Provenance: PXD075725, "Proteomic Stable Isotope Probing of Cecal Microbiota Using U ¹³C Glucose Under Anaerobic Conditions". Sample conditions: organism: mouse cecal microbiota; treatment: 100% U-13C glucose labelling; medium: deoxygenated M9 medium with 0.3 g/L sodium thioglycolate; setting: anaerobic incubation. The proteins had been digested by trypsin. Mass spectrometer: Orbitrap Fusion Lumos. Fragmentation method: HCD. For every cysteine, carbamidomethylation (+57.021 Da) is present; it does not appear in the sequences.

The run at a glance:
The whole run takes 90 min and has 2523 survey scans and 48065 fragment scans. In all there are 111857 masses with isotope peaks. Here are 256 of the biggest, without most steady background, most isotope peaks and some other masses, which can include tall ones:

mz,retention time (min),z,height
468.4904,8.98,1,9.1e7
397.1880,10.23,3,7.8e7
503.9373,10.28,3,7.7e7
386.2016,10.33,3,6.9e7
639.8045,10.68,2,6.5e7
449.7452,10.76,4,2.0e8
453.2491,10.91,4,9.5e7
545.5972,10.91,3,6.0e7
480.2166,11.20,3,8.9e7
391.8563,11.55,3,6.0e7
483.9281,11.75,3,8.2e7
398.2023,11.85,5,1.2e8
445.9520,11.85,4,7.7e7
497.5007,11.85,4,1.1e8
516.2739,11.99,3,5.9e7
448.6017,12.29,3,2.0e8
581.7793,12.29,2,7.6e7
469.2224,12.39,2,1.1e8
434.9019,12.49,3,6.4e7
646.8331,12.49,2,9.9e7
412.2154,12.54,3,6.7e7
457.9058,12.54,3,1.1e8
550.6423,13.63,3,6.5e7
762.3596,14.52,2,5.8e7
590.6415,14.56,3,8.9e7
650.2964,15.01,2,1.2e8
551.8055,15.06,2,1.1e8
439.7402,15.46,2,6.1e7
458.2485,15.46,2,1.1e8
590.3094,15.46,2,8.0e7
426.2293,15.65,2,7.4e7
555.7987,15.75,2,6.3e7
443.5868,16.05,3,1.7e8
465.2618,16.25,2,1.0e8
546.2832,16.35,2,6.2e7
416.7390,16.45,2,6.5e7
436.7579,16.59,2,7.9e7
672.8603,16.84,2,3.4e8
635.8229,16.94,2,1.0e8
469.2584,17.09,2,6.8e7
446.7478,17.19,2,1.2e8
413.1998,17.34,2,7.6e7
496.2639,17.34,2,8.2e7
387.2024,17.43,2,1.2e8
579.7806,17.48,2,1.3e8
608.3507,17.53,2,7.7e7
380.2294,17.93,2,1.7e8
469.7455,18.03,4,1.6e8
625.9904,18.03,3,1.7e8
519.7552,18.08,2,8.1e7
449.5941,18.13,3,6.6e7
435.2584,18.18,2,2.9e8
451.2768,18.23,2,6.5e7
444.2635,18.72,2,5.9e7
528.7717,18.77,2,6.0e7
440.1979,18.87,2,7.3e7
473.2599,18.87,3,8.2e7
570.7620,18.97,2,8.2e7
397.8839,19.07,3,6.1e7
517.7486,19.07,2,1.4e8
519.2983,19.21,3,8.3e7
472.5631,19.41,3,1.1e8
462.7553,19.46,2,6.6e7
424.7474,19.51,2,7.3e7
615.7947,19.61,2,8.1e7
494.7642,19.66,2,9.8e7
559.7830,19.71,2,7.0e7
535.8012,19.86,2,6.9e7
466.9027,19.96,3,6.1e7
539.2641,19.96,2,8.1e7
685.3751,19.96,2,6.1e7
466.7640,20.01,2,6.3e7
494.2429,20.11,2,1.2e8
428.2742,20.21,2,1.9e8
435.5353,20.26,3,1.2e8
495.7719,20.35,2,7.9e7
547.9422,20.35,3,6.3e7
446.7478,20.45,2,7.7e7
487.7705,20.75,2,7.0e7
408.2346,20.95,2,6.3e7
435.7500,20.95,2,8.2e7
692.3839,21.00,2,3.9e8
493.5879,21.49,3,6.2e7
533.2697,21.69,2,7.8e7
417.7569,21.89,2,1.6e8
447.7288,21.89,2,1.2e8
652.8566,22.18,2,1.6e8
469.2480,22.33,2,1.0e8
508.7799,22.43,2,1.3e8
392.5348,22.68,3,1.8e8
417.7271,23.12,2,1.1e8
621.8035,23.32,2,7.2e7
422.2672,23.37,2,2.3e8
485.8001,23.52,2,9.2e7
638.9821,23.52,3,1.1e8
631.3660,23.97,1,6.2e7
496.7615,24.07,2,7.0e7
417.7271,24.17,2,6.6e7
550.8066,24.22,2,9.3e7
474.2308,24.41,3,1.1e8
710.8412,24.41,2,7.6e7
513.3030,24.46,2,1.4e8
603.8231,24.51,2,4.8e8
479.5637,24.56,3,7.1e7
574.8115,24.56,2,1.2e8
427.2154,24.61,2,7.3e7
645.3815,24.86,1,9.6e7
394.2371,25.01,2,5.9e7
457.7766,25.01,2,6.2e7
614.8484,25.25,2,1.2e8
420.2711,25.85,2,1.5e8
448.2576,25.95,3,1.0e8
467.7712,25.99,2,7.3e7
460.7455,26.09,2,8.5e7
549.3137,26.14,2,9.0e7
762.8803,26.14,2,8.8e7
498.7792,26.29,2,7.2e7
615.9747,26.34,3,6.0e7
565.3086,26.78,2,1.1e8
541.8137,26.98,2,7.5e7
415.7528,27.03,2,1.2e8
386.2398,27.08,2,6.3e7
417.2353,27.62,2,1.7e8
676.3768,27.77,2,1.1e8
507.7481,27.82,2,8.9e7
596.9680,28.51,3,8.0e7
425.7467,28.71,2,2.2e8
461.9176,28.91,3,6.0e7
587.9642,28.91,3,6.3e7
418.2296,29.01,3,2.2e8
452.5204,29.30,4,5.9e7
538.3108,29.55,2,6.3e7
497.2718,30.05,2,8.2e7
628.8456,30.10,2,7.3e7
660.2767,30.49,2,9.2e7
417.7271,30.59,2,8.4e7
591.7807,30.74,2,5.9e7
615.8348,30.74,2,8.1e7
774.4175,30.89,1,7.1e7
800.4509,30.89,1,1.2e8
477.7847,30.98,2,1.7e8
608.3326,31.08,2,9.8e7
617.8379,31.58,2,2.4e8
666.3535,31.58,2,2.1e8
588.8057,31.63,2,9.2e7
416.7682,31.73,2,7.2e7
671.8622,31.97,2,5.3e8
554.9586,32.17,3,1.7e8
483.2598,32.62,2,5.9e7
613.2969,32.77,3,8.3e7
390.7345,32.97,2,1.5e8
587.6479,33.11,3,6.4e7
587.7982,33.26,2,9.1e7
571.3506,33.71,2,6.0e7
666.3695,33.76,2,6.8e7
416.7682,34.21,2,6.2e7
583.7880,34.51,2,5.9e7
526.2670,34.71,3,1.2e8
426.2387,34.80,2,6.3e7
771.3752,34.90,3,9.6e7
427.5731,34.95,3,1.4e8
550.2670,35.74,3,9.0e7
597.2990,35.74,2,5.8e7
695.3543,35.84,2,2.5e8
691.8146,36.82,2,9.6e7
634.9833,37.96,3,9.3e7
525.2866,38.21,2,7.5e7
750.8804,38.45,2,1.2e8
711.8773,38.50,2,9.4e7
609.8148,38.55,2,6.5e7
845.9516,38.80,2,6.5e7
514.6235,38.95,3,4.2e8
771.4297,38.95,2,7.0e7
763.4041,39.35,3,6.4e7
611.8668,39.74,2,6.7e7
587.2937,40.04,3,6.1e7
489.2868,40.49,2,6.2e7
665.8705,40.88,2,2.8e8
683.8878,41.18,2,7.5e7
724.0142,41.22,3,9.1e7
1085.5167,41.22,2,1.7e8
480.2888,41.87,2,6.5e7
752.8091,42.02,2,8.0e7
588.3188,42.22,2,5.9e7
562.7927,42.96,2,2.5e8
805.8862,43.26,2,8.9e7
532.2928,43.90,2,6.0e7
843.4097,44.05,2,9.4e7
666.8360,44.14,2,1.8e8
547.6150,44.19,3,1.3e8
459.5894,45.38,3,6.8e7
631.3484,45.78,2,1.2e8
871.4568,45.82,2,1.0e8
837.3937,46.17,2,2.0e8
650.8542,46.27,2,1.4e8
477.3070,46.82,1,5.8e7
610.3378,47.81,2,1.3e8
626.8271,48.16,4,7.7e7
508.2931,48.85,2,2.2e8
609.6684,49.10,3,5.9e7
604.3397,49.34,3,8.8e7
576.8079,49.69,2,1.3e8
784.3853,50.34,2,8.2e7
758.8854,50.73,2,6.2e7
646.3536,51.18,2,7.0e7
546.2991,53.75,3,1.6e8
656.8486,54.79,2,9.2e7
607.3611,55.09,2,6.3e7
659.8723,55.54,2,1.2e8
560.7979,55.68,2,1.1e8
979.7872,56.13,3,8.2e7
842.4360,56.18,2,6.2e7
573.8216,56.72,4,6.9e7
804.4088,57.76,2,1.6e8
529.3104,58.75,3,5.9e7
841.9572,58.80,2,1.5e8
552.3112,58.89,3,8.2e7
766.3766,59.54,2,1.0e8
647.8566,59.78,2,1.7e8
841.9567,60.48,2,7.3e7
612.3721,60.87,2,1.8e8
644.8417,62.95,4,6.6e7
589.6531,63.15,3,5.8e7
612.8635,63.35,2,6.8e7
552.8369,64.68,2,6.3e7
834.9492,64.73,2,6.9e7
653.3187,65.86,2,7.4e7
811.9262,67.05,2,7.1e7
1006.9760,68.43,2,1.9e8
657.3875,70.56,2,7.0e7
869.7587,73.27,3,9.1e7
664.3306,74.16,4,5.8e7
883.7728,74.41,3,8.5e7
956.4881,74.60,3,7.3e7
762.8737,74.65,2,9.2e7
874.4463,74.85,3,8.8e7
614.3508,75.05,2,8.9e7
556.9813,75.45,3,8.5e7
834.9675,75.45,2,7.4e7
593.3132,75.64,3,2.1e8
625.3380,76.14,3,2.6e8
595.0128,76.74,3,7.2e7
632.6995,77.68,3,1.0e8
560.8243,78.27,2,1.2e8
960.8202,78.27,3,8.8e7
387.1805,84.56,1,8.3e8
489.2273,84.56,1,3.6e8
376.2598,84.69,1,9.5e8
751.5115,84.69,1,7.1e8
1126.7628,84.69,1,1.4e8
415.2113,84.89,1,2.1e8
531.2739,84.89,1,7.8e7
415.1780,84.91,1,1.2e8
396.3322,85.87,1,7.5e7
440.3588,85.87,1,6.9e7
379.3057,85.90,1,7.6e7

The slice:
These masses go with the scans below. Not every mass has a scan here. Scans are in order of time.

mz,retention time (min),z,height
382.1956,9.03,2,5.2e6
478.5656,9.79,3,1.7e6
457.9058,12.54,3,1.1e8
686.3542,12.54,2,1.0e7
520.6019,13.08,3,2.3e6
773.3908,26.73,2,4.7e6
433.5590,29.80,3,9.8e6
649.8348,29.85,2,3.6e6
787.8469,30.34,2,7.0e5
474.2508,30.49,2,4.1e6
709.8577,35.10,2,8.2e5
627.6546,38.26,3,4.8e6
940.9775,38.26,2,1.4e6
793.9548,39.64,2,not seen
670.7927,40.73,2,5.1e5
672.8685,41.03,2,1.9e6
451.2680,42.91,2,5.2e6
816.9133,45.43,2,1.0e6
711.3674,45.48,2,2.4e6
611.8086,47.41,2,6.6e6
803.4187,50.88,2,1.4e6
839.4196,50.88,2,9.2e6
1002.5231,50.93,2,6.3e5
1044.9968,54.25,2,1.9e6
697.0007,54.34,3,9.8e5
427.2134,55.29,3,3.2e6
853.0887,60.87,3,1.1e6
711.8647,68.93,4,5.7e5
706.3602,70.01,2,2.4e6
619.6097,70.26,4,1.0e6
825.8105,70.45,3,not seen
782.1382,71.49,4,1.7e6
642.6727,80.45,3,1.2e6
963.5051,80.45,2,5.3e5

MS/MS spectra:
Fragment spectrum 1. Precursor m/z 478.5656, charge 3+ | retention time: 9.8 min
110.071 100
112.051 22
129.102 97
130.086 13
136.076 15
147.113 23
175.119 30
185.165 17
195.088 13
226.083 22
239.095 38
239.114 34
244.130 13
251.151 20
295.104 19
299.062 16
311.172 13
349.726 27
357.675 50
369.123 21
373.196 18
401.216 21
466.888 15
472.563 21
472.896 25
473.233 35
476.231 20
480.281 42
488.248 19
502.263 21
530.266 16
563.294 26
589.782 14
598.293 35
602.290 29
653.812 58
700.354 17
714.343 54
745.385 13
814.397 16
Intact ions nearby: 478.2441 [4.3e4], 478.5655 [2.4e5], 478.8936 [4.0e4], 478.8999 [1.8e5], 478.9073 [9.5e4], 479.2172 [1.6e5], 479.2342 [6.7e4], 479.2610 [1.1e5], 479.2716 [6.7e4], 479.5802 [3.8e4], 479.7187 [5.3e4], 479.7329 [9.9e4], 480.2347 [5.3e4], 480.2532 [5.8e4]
Matches:
- HTPFHNHYRPQ, probability 99%
Marked peaks: 110.07: immonium H; 136.08: immonium Y; 239.11: b2; 244.13: y2; 472.56: precursor-H2O+++; 472.90: precursor-NH3+++; 473.23: precursor-NH3+++ M+1; 476.23: y7++; 563.29: y4; 589.78: y9-NH3++; 598.29: y9++; 602.29: b5-H2O; 700.35: y5; 814.40: y6

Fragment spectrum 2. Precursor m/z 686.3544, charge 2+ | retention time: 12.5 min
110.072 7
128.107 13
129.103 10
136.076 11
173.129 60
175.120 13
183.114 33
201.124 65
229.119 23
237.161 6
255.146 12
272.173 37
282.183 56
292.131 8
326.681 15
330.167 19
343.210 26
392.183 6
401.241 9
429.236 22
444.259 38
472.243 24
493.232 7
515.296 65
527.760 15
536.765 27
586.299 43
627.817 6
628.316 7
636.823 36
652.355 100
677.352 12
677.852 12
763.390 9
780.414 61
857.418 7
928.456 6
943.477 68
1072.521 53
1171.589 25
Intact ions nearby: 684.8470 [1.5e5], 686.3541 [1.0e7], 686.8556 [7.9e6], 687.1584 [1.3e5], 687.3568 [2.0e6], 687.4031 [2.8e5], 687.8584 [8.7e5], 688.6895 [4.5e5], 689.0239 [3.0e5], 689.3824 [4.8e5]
Matches:
- VTVEYQHATAPR, probability 99%
Marked peaks: 110.07: immonium H; 136.08: immonium Y; 173.13: a2; 175.12: y1; 183.11: b2-H2O; 201.12: b2; 229.12: internal-VE; 255.15: y2-NH3; 272.17: y2; 282.18: b3-H2O; 292.13: internal-YQ; 326.68: y6++; 330.17: internal-TVE; 343.21: y3; 392.18: internal-VEY; 401.24: a4; 429.24: b4; 444.26: y4; 472.24: y8++; 493.23: internal-TVEY; 515.30: y5; 527.76: y9-H2O++; 536.77: y9++; 586.30: y10++; 627.82: y11-H2O++; 628.32: y11-H2O++ M+1; 636.82: y11++; 652.36: y6; 677.35: precursor-H2O++; 677.85: precursor-H2O++ M+1; 763.39: y7-NH3; 780.41: y7; 857.42: b7; 928.46: b8; 943.48: y8; 1072.52: y9; 1171.59: y10

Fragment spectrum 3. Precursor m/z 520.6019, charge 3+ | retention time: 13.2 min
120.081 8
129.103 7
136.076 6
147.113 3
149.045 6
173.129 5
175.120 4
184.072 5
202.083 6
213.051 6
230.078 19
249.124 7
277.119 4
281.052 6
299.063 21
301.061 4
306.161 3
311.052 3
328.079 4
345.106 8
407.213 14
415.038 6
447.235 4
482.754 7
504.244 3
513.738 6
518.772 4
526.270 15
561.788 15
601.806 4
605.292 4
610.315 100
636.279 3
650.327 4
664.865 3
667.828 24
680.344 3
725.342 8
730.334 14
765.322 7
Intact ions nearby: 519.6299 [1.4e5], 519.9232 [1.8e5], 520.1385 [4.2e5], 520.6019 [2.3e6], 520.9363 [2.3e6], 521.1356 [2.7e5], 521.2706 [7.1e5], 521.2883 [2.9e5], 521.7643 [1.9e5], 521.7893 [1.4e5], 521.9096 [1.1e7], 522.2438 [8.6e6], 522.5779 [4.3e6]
Matches:
- VTPKGETELTAEER, probability 90%
Marked peaks: 173.13: a2; 175.12: y1; 504.24: y4; 605.29: y5; 680.34: y12++

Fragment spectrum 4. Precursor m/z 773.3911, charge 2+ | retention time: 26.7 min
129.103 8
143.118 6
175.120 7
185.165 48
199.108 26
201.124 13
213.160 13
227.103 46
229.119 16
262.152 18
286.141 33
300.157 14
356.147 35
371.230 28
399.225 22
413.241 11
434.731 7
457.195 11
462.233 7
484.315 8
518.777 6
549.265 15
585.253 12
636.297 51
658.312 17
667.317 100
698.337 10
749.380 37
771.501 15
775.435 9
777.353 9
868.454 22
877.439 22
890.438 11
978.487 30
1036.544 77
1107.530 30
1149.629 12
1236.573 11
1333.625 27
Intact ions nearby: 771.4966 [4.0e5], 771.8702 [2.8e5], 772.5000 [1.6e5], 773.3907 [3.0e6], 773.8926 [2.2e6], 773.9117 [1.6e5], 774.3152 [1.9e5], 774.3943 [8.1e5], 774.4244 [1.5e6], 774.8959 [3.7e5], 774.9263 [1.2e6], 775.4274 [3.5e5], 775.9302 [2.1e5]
Matches:
- VIPEETQLSSAESR, probability 99%
Marked peaks: 175.12: y1; 185.17: a2; 199.11: internal-PE-CO; 201.12: internal-LS; 213.16: b2; 227.10: internal-PE; 262.15: y2; 356.15: internal-PEE; 457.20: internal-PEET; 462.23: y4; 549.27: y5; 585.25: internal-PEETQ; 636.30: y6; 658.31: y12-H2O++; 667.32: y12++; 698.34: internal-PEETQL; 749.38: y7; 877.44: y8; 978.49: y9; 1107.53: y10; 1236.57: y11; 1333.63: y12

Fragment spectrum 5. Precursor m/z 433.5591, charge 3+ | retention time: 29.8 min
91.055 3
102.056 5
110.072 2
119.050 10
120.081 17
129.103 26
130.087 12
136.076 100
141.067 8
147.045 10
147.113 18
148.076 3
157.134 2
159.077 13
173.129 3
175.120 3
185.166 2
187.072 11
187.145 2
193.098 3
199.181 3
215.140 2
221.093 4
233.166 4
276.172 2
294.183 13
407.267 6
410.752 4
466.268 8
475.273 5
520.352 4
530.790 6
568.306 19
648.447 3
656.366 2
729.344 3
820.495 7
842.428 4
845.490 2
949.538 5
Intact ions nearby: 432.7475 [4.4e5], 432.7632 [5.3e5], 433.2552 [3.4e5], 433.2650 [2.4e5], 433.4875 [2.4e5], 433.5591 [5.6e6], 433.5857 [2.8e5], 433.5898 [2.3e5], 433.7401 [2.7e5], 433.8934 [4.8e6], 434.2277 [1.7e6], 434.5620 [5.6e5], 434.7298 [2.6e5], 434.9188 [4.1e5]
Matches:
- YGEEGDKLLFK, probability 99%
Marked peaks: 102.06: immonium E; 120.08: immonium F; 129.10: y1-H2O; 130.09: y1-NH3; 136.08: immonium Y; 147.11: y1; 159.08: internal-GE-CO; 187.07: internal-GE; 193.10: a2; 221.09: b2; 276.17: y2-H2O; 294.18: y2; 407.27: y3; 410.75: y7++; 466.27: y8-H2O++; 475.27: y8++; 520.35: y4; 530.79: y9-H2O++; 568.31: y10++; 648.45: y5; 820.50: y7; 949.54: y8

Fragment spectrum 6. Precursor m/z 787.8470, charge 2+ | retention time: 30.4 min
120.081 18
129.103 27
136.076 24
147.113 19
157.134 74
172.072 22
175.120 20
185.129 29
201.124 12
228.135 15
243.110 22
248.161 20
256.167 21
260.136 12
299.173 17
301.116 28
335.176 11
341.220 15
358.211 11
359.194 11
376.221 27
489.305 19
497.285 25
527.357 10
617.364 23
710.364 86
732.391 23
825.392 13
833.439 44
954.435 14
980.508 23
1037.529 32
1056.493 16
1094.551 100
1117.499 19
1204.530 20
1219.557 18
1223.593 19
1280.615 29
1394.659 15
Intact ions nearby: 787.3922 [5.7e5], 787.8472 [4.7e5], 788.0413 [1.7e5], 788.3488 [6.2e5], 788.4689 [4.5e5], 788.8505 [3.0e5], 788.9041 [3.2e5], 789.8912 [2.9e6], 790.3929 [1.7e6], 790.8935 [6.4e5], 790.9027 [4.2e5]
Matches:
- AGNQSYEDPYFQR, probability 99%
Marked peaks: 120.08: immonium F; 136.08: immonium Y; 175.12: y1; 243.11: b3; 710.36: y5; 825.39: y6; 954.44: y7; 1117.50: y8; 1204.53: y9

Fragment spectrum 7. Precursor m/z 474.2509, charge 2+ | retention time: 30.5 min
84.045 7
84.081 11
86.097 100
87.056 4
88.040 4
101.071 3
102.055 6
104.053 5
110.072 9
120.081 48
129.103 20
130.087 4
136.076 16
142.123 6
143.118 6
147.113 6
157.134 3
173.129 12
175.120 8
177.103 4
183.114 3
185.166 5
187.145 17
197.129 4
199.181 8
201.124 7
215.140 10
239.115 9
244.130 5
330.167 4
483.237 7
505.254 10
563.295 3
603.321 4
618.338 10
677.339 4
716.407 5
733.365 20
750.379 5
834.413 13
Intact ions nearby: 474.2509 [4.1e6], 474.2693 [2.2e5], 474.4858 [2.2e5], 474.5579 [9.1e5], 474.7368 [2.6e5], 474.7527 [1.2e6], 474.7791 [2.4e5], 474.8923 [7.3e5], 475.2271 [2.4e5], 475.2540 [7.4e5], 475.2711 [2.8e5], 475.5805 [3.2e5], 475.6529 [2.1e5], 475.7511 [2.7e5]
Matches:
- ITDLSWGR, probability 99%
Marked peaks: 86.10: immonium L/I; 88.04: immonium D; 173.13: internal-LS-CO; 175.12: y1; 183.11: internal-LS-H2O; 187.15: a2; 197.13: b2-H2O; 201.12: internal-LS; 215.14: b2; 330.17: b3; 505.25: y4; 618.34: y5; 733.37: y6; 834.41: y7

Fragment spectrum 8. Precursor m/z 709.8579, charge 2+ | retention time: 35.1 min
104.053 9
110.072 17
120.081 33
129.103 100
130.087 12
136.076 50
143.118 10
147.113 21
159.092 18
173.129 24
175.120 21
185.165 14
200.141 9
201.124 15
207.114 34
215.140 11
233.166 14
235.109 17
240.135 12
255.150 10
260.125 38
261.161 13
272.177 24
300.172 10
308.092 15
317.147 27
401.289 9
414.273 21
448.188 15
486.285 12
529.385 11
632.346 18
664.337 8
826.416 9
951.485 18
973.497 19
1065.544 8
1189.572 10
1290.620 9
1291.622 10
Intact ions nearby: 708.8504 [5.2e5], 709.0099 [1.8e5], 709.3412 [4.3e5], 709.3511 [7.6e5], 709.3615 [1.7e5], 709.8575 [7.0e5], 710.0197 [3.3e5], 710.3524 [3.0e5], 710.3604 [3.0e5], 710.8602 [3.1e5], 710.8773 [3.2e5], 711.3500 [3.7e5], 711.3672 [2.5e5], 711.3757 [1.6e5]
Matches:
- KTTDIRPIWCE, probability 85%
Marked peaks: 159.09: immonium W; 308.09: y2; 973.50: y7; 1189.57: y9; 1290.62: y10; 1291.62: y10 M+1

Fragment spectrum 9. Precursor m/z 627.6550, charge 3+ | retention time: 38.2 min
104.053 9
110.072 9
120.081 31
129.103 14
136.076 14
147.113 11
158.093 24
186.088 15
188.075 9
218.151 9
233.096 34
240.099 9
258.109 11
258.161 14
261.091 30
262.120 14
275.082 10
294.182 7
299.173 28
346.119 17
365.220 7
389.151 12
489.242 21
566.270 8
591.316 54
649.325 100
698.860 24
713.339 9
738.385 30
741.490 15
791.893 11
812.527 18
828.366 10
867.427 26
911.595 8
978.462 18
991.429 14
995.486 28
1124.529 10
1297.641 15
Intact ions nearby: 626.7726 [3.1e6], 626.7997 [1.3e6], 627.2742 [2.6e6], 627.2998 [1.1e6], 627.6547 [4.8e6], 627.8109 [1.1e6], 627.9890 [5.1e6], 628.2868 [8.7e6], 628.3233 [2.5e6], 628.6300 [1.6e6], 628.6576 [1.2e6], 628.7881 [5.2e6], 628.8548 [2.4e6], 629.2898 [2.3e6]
Matches:
- NALWVPGTDHAAISTEAK, probability 90%
Marked peaks: 110.07: immonium H; 129.10: y1-H2O; 147.11: y1; 158.09: a2; 186.09: b2; 218.15: y2; 299.17: b3; 649.33: y13++; 698.86: y14++; 791.89: y15++; 1297.64: y13
Apparently also in the isolation window: MEQEFPEAFK, charge 2, m/z 628.29; its peaks: 261.09: b2; 294.18: y2; 365.22: y3; 389.15: b3; 591.32: y5; 738.39: y6; 867.43: y7; 995.49: y8; 1124.53: y9

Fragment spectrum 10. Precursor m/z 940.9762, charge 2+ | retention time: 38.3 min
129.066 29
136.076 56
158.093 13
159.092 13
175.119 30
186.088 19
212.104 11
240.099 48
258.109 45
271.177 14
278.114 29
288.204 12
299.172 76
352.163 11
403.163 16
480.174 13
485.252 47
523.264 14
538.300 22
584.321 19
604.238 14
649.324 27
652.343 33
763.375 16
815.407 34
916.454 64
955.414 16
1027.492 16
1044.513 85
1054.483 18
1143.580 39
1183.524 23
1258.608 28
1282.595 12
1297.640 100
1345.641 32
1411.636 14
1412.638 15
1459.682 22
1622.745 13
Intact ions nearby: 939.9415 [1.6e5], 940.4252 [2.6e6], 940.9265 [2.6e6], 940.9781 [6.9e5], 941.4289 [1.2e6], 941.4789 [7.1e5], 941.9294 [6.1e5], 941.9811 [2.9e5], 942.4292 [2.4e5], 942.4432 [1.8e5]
Same neutral mass as scan 9, at another charge and at about the same time. Shared peaks include that scan's b2, b3, y13 and y13++.
Matches:
- NALWVPGTDHAAISTEAK, probability 90%
Marked peaks: 158.09: a2; 159.09: immonium W; 186.09: b2; 271.18: a3; 299.17: b3; 485.25: b4; 584.32: b5; 649.32: y13++; 1297.64: y13
Apparently also in the isolation window: GNPTVEVEVTTDDGAYGR, charge 2, m/z 940.44; its peaks: 175.12: y1; 523.26: y5; 955.41: y9; 1054.48: y10; 1183.52: y11; 1282.60: y12; 1411.64: y13

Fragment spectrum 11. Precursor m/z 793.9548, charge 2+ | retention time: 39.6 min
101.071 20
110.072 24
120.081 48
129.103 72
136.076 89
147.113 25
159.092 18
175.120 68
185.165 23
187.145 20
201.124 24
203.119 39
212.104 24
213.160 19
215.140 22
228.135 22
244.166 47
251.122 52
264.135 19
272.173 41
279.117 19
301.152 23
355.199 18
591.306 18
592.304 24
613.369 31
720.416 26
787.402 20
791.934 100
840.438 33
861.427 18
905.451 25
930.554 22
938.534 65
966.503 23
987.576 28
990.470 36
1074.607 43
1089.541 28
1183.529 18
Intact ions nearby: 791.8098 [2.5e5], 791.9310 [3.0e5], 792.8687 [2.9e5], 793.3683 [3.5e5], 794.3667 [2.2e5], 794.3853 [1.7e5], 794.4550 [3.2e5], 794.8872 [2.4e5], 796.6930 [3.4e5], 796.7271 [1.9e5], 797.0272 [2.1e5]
Matches:
- ATGAVISGPIPLPTHR, probability 90%
Marked peaks: 110.07: immonium H; 175.12: y1; 212.10: b3-H2O; 301.15: b4; 720.42: y6; 930.55: y8; 987.58: y9; 1074.61: y10

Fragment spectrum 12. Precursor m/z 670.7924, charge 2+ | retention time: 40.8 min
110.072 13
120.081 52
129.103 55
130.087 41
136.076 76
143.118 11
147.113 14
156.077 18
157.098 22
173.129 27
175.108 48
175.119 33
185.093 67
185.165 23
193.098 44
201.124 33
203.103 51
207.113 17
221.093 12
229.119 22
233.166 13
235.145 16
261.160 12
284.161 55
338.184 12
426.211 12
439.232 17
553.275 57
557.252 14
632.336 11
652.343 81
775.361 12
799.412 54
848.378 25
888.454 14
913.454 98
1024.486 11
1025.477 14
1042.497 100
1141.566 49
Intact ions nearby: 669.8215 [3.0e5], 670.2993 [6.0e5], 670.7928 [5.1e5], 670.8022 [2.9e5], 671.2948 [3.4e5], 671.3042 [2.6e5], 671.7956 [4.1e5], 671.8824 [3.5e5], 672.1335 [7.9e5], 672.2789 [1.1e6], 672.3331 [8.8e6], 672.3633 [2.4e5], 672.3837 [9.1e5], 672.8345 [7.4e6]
Matches:
- ECYLEDLGEGR, probability 60%
Marked peaks: 136.08: immonium Y; 175.12: y1; 775.36: y7; 888.45: y8

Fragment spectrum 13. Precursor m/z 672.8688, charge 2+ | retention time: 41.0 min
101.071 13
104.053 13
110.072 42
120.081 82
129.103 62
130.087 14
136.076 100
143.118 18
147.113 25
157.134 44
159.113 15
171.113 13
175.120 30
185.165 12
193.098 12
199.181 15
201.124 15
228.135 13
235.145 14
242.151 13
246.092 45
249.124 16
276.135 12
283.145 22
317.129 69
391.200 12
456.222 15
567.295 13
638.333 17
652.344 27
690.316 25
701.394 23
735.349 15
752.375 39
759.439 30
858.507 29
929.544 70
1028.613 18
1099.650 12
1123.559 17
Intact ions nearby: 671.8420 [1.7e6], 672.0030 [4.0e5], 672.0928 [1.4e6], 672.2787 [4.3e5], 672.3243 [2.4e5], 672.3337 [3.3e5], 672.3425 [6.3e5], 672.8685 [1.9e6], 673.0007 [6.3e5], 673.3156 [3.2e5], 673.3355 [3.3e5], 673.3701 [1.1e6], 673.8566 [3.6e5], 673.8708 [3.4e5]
Matches: none found
Part of the spectrum fits: KGAYFANPAYVQIHPTCIPVHGDK, charge 4, m/z 671.59; its peaks: 147.11: y1; 456.22: y4; 567.30: b5; 638.33: b6; 652.34: y6; 752.38: b7; 1123.56: y10

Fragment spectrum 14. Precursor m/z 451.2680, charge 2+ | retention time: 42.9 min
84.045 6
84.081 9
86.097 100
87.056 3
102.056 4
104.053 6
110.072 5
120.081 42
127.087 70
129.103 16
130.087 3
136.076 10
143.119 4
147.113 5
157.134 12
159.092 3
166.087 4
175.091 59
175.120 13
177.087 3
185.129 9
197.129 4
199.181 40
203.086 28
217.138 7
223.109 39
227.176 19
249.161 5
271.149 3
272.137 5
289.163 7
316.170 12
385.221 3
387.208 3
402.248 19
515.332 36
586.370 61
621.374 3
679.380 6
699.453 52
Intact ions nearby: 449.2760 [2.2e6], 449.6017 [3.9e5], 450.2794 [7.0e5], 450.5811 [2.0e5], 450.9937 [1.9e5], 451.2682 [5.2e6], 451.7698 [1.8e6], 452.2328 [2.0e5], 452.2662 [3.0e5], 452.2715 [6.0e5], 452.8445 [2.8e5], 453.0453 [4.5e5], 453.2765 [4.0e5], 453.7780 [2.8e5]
Matches:
- AMLALLNR, probability 99%
Marked peaks: 86.10: immonium L/I; 87.06: immonium N; 104.05: immonium M; 157.13: internal-LA-CO; 175.09: a2; 175.12: y1; 185.13: internal-LA; 199.18: internal-LL-CO; 203.09: b2; 227.18: internal-LL; 272.14: y2-NH3; 289.16: y2; 316.17: b3; 385.22: y3-NH3; 387.21: b4; 402.25: y3; 515.33: y4; 586.37: y5; 699.45: y6

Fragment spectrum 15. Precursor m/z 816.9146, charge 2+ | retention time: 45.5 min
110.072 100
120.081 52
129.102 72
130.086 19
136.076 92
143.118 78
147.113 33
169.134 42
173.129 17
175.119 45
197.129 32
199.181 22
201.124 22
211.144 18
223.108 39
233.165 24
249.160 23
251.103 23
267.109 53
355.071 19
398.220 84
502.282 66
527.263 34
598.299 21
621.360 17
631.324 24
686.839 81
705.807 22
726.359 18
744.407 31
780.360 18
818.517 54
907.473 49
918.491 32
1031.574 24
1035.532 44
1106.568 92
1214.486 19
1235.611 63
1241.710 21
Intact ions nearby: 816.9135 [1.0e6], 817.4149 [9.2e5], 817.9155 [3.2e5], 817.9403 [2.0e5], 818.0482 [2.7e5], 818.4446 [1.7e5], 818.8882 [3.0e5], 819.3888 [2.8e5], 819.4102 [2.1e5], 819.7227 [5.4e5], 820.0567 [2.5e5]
Matches: unknown

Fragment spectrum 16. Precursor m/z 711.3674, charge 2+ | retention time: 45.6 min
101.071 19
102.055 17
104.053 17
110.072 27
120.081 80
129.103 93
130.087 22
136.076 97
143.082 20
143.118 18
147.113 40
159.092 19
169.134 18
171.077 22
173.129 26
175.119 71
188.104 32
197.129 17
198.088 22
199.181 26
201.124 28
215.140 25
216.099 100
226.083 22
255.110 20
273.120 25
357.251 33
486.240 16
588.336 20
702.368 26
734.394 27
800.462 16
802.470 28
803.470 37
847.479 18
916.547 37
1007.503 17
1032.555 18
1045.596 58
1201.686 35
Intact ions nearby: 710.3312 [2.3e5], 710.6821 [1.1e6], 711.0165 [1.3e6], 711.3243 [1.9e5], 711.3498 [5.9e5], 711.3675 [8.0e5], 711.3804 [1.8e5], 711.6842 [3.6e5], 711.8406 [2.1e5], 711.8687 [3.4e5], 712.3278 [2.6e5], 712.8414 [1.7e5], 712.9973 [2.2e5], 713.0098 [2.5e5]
Matches:
- QNFGQINNAFIR, probability 90%
Marked peaks: 101.07: a1; 120.08: immonium F; 175.12: y1; 226.08: b2-NH3; 702.37: precursor-H2O++; 734.39: y6; 847.48: y7; 1032.56: y9

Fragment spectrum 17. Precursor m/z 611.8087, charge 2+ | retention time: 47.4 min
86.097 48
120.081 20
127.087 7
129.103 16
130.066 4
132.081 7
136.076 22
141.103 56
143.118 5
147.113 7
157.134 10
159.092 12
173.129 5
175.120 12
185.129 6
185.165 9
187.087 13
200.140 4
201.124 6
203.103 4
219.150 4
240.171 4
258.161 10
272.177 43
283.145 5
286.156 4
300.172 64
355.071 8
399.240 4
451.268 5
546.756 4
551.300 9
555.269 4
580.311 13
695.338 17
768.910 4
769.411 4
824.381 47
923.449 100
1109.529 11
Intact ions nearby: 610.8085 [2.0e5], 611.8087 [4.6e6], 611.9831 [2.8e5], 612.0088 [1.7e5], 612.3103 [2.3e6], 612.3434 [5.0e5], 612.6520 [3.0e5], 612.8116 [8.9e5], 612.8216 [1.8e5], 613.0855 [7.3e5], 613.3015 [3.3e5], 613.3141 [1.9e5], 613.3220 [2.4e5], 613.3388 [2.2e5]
Matches:
- IWVEDEYIR, probability 99%
Marked peaks: 86.10: immonium L/I; 136.08: immonium Y; 159.09: immonium W; 175.12: y1; 258.16: internal-WV-CO; 272.18: a2; 286.16: internal-WV; 300.17: b2; 399.24: b3; 451.27: y3; 546.76: y8-NH3++; 555.27: y8++; 580.31: y4; 695.34: y5; 824.38: y6; 923.45: y7; 1109.53: y8

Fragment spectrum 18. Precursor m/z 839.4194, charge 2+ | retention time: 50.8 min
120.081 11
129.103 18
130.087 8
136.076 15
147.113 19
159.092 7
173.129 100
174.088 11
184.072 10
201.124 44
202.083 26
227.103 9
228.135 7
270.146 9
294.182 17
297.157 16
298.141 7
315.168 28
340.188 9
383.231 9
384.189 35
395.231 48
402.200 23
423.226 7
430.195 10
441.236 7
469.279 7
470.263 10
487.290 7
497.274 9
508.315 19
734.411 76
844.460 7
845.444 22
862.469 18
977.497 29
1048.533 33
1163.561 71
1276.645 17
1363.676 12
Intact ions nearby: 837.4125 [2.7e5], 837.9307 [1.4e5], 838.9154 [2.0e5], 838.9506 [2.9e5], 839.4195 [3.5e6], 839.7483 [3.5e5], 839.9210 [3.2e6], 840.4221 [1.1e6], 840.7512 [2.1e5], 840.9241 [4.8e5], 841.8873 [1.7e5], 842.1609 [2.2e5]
Matches:
- SLNSLDADQPEITFK, probability 99%
Marked peaks: 120.08: immonium F; 129.10: y1-H2O; 130.09: y1-NH3; 147.11: y1; 173.13: a2; 174.09: internal-NS-CO; 184.07: internal-NS-H2O; 201.12: b2; 202.08: internal-NS; 227.10: internal-PE; 228.14: internal-LN; 294.18: y2; 297.16: b3-H2O; 298.14: b3-NH3; 315.17: b3; 340.19: internal-PEI; 384.19: b4-H2O; 395.23: y3; 402.20: b4; 423.23: y7-NH3++; 430.20: internal-NSLD; 441.24: internal-PEIT; 497.27: b5-H2O; 508.32: y4; 734.41: y6; 844.46: y7-H2O; 845.44: y7-NH3; 862.47: y7; 977.50: y8; 1048.53: y9; 1163.56: y10; 1276.65: y11; 1363.68: y12

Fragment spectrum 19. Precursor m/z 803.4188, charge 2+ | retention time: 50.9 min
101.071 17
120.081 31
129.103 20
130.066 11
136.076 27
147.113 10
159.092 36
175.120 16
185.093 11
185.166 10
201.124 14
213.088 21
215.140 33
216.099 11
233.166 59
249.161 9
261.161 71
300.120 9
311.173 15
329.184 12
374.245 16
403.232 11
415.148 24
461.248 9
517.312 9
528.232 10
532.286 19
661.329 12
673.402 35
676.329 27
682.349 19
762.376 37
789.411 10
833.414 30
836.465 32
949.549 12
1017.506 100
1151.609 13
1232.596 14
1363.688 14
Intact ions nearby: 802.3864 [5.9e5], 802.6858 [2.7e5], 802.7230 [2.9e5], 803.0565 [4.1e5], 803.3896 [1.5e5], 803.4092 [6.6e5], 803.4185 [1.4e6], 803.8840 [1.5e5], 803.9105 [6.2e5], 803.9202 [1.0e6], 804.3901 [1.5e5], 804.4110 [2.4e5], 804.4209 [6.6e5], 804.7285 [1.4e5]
Matches:
- LFLSQPMISADANAK, probability 99%
Marked peaks: 101.07: immonium Q; 120.08: immonium F; 129.10: y1-H2O; 147.11: y1; 201.12: y2-NH3; 216.10: internal-SQ; 233.17: a2; 261.16: b2; 311.17: internal-LSQ-H2O; 329.18: internal-LSQ; 374.25: b3; 403.23: y4; 676.33: y7; 789.41: y8; 1017.51: y10; 1232.60: y12
Apparently also in the isolation window: EIPDSDLYGVQTLR, charge 2, m/z 803.41; its peaks: 175.12: y1; 517.31: y4; 673.40: y6; 836.47: y7; 949.55: y8; 1151.61: y10; 1363.69: y12

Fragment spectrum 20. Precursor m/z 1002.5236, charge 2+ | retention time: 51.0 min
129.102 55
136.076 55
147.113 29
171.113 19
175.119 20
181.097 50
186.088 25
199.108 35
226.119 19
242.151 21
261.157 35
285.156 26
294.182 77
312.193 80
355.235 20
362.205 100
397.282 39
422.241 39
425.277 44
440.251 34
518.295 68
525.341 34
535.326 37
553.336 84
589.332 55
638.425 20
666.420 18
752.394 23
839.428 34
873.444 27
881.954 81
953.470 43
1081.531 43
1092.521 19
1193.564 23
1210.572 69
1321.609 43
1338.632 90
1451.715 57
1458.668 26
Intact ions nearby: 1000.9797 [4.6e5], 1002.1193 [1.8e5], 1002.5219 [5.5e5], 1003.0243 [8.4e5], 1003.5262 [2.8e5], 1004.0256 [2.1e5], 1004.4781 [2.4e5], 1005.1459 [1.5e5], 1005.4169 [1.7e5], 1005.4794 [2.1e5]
Matches:
- AGIPTLIQEQNSYAGVTNK, probability 99%
Marked peaks: 129.10: y1-H2O; 136.08: immonium Y; 147.11: y1; 171.11: internal-GI; 181.10: internal-PT-H2O; 199.11: internal-PT; 242.15: b3; 261.16: y2; 294.18: internal-IPT-H2O; 312.19: internal-IPT; 355.24: internal-LIQ; 362.21: y3; 422.24: b5-H2O; 425.28: internal-IPTL; 440.25: b5; 518.30: y5; 525.34: a6; 535.33: b6-H2O; 553.34: b6; 589.33: y6; 638.43: a7; 666.42: b7; 752.39: y7; 839.43: y8; 873.44: y16-NH3++; 881.95: y16++; 953.47: y9; 1081.53: y10; 1210.57: y11; 1321.61: y12-NH3; 1338.63: y12; 1451.72: y13

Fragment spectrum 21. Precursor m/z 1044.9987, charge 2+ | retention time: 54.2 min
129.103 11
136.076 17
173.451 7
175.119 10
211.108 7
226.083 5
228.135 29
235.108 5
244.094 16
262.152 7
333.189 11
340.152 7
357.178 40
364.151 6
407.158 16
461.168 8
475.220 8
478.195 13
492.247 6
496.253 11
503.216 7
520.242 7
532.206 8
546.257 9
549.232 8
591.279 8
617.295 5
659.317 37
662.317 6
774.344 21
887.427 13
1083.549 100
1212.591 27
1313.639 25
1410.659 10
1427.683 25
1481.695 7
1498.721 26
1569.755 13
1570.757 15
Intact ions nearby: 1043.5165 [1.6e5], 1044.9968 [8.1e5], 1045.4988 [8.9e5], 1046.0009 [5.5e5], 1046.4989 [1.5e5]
Matches:
- LNEYAANTEPVIDYYASR, probability 99%
Marked peaks: 136.08: immonium Y; 175.12: y1; 211.11: b2-NH3; 226.08: internal-NE-H2O; 228.14: b2; 235.11: internal-YA; 244.09: internal-NE; 262.15: y2; 333.19: y3; 340.15: b3-NH3; 357.18: b3; 364.15: internal-EYA; 407.16: internal-NEY; 478.20: internal-NEYA; 492.25: a4; 496.25: y4; 503.22: b4-NH3; 520.24: b4; 591.28: b5; 659.32: y5; 662.32: b6; 774.34: y6; 887.43: y7; 1083.55: y9; 1212.59: y10; 1313.64: y11; 1410.66: y12-NH3; 1427.68: y12; 1481.70: y13-NH3; 1498.72: y13; 1569.76: y14; 1570.76: y14 M+1

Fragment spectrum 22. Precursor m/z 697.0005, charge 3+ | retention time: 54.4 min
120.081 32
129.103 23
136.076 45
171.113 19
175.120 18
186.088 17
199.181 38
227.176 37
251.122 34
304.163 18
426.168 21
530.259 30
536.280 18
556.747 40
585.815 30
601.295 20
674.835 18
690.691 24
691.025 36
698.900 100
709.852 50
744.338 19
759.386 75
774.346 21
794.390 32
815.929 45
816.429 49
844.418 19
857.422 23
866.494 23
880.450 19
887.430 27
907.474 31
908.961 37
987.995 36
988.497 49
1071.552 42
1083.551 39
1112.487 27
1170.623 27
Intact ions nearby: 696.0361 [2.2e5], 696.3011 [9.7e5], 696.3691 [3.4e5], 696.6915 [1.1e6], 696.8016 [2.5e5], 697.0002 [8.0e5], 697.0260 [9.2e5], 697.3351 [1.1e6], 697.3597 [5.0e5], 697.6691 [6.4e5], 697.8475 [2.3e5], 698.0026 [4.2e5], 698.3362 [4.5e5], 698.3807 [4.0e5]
Same neutral mass as scan 21, at another charge and at about the same time. Shared peaks include that scan's y1, y6, y7 and y9.
Matches:
- LNEYAANTEPVIDYYASR, probability 60%
Marked peaks: 136.08: immonium Y; 175.12: y1; 774.35: y6; 887.43: y7; 1083.55: y9

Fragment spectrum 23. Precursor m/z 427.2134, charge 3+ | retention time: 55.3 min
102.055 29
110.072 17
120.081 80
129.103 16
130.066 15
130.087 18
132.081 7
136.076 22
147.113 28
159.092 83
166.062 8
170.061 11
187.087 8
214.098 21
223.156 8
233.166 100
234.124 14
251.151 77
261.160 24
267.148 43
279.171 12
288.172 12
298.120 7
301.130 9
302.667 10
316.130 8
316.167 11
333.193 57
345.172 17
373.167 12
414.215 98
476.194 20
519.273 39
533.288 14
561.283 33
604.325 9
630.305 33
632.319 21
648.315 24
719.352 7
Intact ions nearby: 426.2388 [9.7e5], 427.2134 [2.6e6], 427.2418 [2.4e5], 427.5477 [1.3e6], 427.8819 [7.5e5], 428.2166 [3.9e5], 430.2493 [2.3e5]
Matches:
- LHYFAEWWK, probability 99%
Marked peaks: 102.06: immonium E; 110.07: immonium H; 120.08: immonium F; 129.10: y1-H2O; 130.09: y1-NH3; 136.08: immonium Y; 147.11: y1; 159.09: immonium W; 223.16: a2; 251.15: b2; 298.12: internal-EW-H2O; 301.13: internal-HY; 316.13: internal-EW; 316.17: y2-NH3; 333.19: y2; 345.17: internal-WW-CO; 373.17: internal-WW; 414.22: b3; 519.27: y3; 533.29: a4; 561.28: b4; 604.33: a5; 630.31: y4-H2O; 632.32: b5; 648.32: y4; 719.35: y5

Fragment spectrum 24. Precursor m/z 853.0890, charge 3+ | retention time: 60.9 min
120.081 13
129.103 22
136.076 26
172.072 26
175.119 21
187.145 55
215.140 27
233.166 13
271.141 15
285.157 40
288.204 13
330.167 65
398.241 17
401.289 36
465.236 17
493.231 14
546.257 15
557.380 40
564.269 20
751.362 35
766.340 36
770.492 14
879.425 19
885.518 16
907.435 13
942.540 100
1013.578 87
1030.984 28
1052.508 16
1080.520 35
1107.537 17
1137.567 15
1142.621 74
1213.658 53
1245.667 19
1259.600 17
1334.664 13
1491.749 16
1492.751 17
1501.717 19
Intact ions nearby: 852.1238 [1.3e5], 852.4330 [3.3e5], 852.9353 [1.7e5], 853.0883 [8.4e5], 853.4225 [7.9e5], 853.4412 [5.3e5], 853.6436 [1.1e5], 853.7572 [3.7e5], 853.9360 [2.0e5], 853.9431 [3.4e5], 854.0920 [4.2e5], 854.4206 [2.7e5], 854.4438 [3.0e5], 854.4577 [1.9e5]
Matches:
- GNLIVSCQALPDEPLHSSYIMGR, probability 90%
Marked peaks: 136.08: immonium Y; 172.07: b2; 175.12: y1; 285.16: b3; 398.24: b4; 751.36: y13++; 1030.98: y18++; 1080.52: y19++; 1501.72: y13

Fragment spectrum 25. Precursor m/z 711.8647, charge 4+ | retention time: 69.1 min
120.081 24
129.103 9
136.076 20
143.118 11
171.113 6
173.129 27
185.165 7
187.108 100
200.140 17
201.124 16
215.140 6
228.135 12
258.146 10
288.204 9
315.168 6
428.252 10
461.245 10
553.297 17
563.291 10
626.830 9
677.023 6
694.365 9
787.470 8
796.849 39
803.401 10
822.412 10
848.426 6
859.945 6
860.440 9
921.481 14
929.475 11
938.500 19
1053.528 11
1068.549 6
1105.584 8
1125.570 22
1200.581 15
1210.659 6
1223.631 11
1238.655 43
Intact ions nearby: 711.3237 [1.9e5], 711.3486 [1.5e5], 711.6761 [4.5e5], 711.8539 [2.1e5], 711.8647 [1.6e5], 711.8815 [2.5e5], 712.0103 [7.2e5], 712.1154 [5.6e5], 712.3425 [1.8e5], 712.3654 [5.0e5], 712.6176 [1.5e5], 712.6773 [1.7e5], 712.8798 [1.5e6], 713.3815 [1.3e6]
Matches:
- SNKGCNVPGVILSMPFISPKDEADIR, probability 60%
Marked peaks: 120.08: immonium F; 288.20: y2; 315.17: y8+++; 694.37: y12++; 803.40: y14++; 859.95: y15++; 860.44: y15++ M+1

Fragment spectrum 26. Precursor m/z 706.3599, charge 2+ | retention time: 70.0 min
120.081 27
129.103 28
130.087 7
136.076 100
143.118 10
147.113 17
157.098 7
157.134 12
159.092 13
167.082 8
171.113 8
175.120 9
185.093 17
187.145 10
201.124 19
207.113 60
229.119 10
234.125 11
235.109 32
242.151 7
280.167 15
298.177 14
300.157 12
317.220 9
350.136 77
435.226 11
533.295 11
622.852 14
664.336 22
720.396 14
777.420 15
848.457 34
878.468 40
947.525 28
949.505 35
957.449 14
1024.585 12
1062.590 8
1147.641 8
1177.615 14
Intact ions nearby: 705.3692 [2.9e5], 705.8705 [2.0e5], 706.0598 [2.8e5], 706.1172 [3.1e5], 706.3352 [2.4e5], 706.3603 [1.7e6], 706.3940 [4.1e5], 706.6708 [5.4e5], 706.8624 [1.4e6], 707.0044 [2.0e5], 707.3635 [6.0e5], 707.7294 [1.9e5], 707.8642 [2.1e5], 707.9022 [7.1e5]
Matches:
- YADLATIMTDAVK, probability 99%
Marked peaks: 129.10: y1-H2O; 130.09: y1-NH3; 136.08: immonium Y; 143.12: internal-AV-CO; 147.11: y1; 171.11: internal-AV; 201.12: internal-DL-CO; 207.11: a2; 229.12: internal-DL; 235.11: b2; 300.16: internal-ADL; 317.22: y3; 350.14: b3; 533.30: y5; 664.34: y6; 777.42: y7; 878.47: y8; 949.51: y9; 1062.59: y10; 1177.62: y11

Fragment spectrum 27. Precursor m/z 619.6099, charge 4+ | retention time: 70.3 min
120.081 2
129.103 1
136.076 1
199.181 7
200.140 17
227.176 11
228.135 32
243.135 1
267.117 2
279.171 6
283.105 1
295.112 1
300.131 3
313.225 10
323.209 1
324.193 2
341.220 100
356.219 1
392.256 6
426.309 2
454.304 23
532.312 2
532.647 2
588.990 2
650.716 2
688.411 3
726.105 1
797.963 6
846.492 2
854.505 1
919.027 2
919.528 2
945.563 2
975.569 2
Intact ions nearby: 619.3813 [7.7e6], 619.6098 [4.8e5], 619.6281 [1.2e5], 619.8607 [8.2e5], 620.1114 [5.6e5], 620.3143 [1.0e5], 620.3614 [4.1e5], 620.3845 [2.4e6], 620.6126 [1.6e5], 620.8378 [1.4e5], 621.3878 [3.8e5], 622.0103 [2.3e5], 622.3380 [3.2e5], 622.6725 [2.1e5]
Matches:
- NGQILLELPGVKEPERVTELLK, probability 90%
Marked peaks: 129.10: y1-H2O; 283.11: b3-NH3; 300.13: b3; 532.31: y14+++; 532.65: y14+++ M+1; 650.72: y17+++; 688.41: y18+++; 726.11: y19+++; 797.96: y14++; 854.51: y15++; 919.03: y16++; 919.53: y16++ M+1; 975.57: y17++

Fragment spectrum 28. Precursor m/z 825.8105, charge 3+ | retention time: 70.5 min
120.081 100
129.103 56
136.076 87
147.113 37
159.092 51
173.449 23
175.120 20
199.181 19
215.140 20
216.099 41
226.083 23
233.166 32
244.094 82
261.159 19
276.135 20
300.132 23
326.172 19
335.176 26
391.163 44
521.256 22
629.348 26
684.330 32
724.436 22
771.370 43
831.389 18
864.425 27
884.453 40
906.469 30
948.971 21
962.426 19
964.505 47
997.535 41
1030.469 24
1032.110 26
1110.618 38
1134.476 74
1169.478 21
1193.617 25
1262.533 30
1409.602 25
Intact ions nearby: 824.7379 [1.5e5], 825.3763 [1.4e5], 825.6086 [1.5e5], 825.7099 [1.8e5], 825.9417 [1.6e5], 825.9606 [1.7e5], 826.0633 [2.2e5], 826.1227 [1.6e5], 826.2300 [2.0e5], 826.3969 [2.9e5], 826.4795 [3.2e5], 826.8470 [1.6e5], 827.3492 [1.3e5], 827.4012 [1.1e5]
Matches:
- NGQILLELPGVKEPERVTELLK, probability 60%
Marked peaks: 129.10: y1-H2O; 147.11: y1; 300.13: b3; 1032.11: y18++

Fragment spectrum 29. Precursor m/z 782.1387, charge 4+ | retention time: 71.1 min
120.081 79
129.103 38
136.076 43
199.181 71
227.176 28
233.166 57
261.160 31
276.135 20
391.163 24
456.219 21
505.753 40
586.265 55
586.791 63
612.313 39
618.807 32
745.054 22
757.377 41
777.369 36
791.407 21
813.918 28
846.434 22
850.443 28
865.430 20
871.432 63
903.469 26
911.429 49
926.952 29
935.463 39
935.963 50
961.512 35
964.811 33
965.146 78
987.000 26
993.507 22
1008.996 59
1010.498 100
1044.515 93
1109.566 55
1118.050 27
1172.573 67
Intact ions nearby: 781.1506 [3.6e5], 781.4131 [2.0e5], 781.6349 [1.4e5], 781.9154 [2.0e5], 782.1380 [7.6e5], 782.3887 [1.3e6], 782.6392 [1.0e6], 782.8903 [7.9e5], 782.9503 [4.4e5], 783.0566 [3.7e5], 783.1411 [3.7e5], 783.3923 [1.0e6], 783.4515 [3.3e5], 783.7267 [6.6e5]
Matches:
- YEGHVPVEVVFQDINNLPGDYKPNPER, probability 90%
Marked peaks: 120.08: immonium F; 136.08: immonium Y; 276.14: internal-FQ; 391.16: internal-FQD; 456.22: b8++; 505.75: b9++; 586.27: b5; 586.79: y10++; 612.31: y5; 757.38: y13++; 813.92: y14++; 871.43: y15++; 903.47: y7; 911.43: b8; 926.95: y16-NH3++; 935.46: y16++; 935.96: y16++ M+1; 1009.00: y17++; 1010.50: b9; 1109.57: b10; 1172.57: y10

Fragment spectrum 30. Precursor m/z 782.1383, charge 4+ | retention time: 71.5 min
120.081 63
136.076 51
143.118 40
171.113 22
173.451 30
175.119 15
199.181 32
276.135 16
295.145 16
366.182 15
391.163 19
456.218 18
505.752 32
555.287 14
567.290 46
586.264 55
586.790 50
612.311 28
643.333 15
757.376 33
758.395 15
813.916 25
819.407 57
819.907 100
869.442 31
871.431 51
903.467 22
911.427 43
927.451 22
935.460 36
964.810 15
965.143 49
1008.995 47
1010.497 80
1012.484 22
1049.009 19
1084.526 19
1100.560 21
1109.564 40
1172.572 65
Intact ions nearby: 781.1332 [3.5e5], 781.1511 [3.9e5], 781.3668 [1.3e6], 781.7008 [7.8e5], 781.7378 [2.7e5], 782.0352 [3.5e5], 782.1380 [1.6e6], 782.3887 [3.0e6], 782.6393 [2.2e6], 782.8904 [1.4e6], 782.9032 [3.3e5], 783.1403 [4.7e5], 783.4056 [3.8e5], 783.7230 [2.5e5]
Same precursor as scan 29 and at about the same time. The peaks in common include scan 29's y7, y10, y10++, y13++, y14++, y15++, y16++ and y17++.
Matches:
- YEGHVPVEVVFQDINNLPGDYKPNPER, probability 99%
Marked peaks: 120.08: immonium F; 136.08: immonium Y; 175.12: y1; 276.14: internal-FQ; 391.16: internal-FQD; 456.22: b8++; 505.75: b9++; 555.29: b10++; 586.26: b5; 586.79: y10++; 612.31: y5; 643.33: y11++; 757.38: y13++; 813.92: y14++; 871.43: y15++; 903.47: y7; 911.43: b8; 935.46: y16++; 1009.00: y17++; 1010.50: b9; 1109.56: b10; 1172.57: y10

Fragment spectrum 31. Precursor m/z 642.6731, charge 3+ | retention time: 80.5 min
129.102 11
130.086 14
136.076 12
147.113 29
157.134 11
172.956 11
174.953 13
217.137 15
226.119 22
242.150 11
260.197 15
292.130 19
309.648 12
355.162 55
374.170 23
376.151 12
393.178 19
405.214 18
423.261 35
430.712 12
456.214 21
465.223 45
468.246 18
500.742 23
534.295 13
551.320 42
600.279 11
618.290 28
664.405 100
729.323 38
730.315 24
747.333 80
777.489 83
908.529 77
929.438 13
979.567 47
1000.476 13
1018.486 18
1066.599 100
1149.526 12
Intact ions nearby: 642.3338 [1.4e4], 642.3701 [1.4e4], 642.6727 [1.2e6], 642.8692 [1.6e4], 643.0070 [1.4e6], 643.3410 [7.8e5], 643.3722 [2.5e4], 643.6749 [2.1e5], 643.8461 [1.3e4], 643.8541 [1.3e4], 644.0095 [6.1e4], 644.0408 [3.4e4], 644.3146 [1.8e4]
Matches:
- QYTPQEISAMILQYLK, probability 99%
Marked peaks: 129.10: y1-H2O; 130.09: y1-NH3; 136.08: immonium Y; 147.11: y1; 226.12: internal-PQ; 242.15: internal-LQ; 260.20: y2; 292.13: b2; 355.16: internal-PQE; 376.15: b3-NH3; 393.18: b3; 405.21: internal-LQY; 423.26: y3; 468.25: internal-PQEI; 534.30: y4-NH3; 551.32: y4; 600.28: b5-H2O; 618.29: b5; 664.41: y5; 729.32: b6-H2O; 747.33: b6; 777.49: y6; 908.53: y7; 929.44: b8-H2O; 979.57: y8; 1000.48: b9-H2O; 1018.49: b9; 1066.60: y9; 1149.53: b10

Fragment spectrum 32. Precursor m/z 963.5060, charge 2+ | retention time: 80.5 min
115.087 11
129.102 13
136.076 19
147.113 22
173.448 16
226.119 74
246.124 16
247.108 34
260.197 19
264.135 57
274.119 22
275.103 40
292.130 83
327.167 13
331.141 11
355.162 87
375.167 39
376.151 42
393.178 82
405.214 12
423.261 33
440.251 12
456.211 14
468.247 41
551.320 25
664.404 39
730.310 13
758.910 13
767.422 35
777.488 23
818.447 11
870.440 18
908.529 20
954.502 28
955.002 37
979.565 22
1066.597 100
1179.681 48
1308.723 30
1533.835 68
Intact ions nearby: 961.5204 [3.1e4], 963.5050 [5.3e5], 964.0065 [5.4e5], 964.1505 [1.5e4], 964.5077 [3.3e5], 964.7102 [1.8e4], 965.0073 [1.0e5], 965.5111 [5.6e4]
The same neutral mass as scan 31, at another charge and at about the same time. The peaks in common include scan 31's y2, y3, y4, y5, y6, y7, y8 and y9.
Matches:
- QYTPQEISAMILQYLK, probability 99%
Marked peaks: 129.10: y1-H2O; 136.08: immonium Y; 147.11: y1; 226.12: internal-PQ; 260.20: y2; 264.14: a2; 274.12: b2-H2O; 275.10: b2-NH3; 292.13: b2; 327.17: internal-TPQ; 355.16: internal-PQE; 375.17: b3-H2O; 376.15: b3-NH3; 393.18: b3; 405.21: internal-LQY; 423.26: y3; 456.21: internal-TPQE; 468.25: internal-PQEI; 551.32: y4; 664.40: y5; 730.31: b6-NH3; 758.91: y13-NH3++; 767.42: y13++; 777.49: y6; 908.53: y7; 954.50: precursor-H2O++; 955.00: precursor-NH3++; 979.57: y8; 1066.60: y9; 1179.68: y10; 1308.72: y11; 1533.84: y13

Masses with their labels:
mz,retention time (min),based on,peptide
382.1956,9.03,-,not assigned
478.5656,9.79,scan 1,HTPFHNHYRPQ
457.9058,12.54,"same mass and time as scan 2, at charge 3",VTVEYQHATAPR
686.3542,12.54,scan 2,VTVEYQHATAPR
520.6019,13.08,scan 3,VTPKGETELTAEER
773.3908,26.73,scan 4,VIPEETQLSSAESR
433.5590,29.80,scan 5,YGEEGDKLLFK
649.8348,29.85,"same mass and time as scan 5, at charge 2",YGEEGDKLLFK
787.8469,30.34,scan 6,AGNQSYEDPYFQR
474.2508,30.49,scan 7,ITDLSWGR
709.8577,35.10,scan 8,KTTDIRPIWCE
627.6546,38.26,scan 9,NALWVPGTDHAAISTEAK
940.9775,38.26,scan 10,NALWVPGTDHAAISTEAK
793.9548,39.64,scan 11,ATGAVISGPIPLPTHR
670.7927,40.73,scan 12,ECYLEDLGEGR (uncertain)
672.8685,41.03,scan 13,not assigned
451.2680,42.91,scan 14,AMLALLNR
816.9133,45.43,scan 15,not assigned
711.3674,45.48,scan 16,QNFGQINNAFIR
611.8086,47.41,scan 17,IWVEDEYIR
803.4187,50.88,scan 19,LFLSQPMISADANAK
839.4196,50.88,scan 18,SLNSLDADQPEITFK
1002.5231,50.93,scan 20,AGIPTLIQEQNSYAGVTNK
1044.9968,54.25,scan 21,LNEYAANTEPVIDYYASR
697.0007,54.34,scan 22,LNEYAANTEPVIDYYASR (uncertain)
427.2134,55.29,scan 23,LHYFAEWWK
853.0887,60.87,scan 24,GNLIVSCQALPDEPLHSSYIMGR
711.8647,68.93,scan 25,SNKGCNVPGVILSMPFISPKDEADIR (uncertain)
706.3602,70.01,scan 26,YADLATIMTDAVK
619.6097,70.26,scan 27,NGQILLELPGVKEPERVTELLK
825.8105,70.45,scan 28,NGQILLELPGVKEPERVTELLK (uncertain)
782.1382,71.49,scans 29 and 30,YEGHVPVEVVFQDINNLPGDYKPNPER
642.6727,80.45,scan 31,QYTPQEISAMILQYLK
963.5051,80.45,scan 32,QYTPQEISAMILQYLK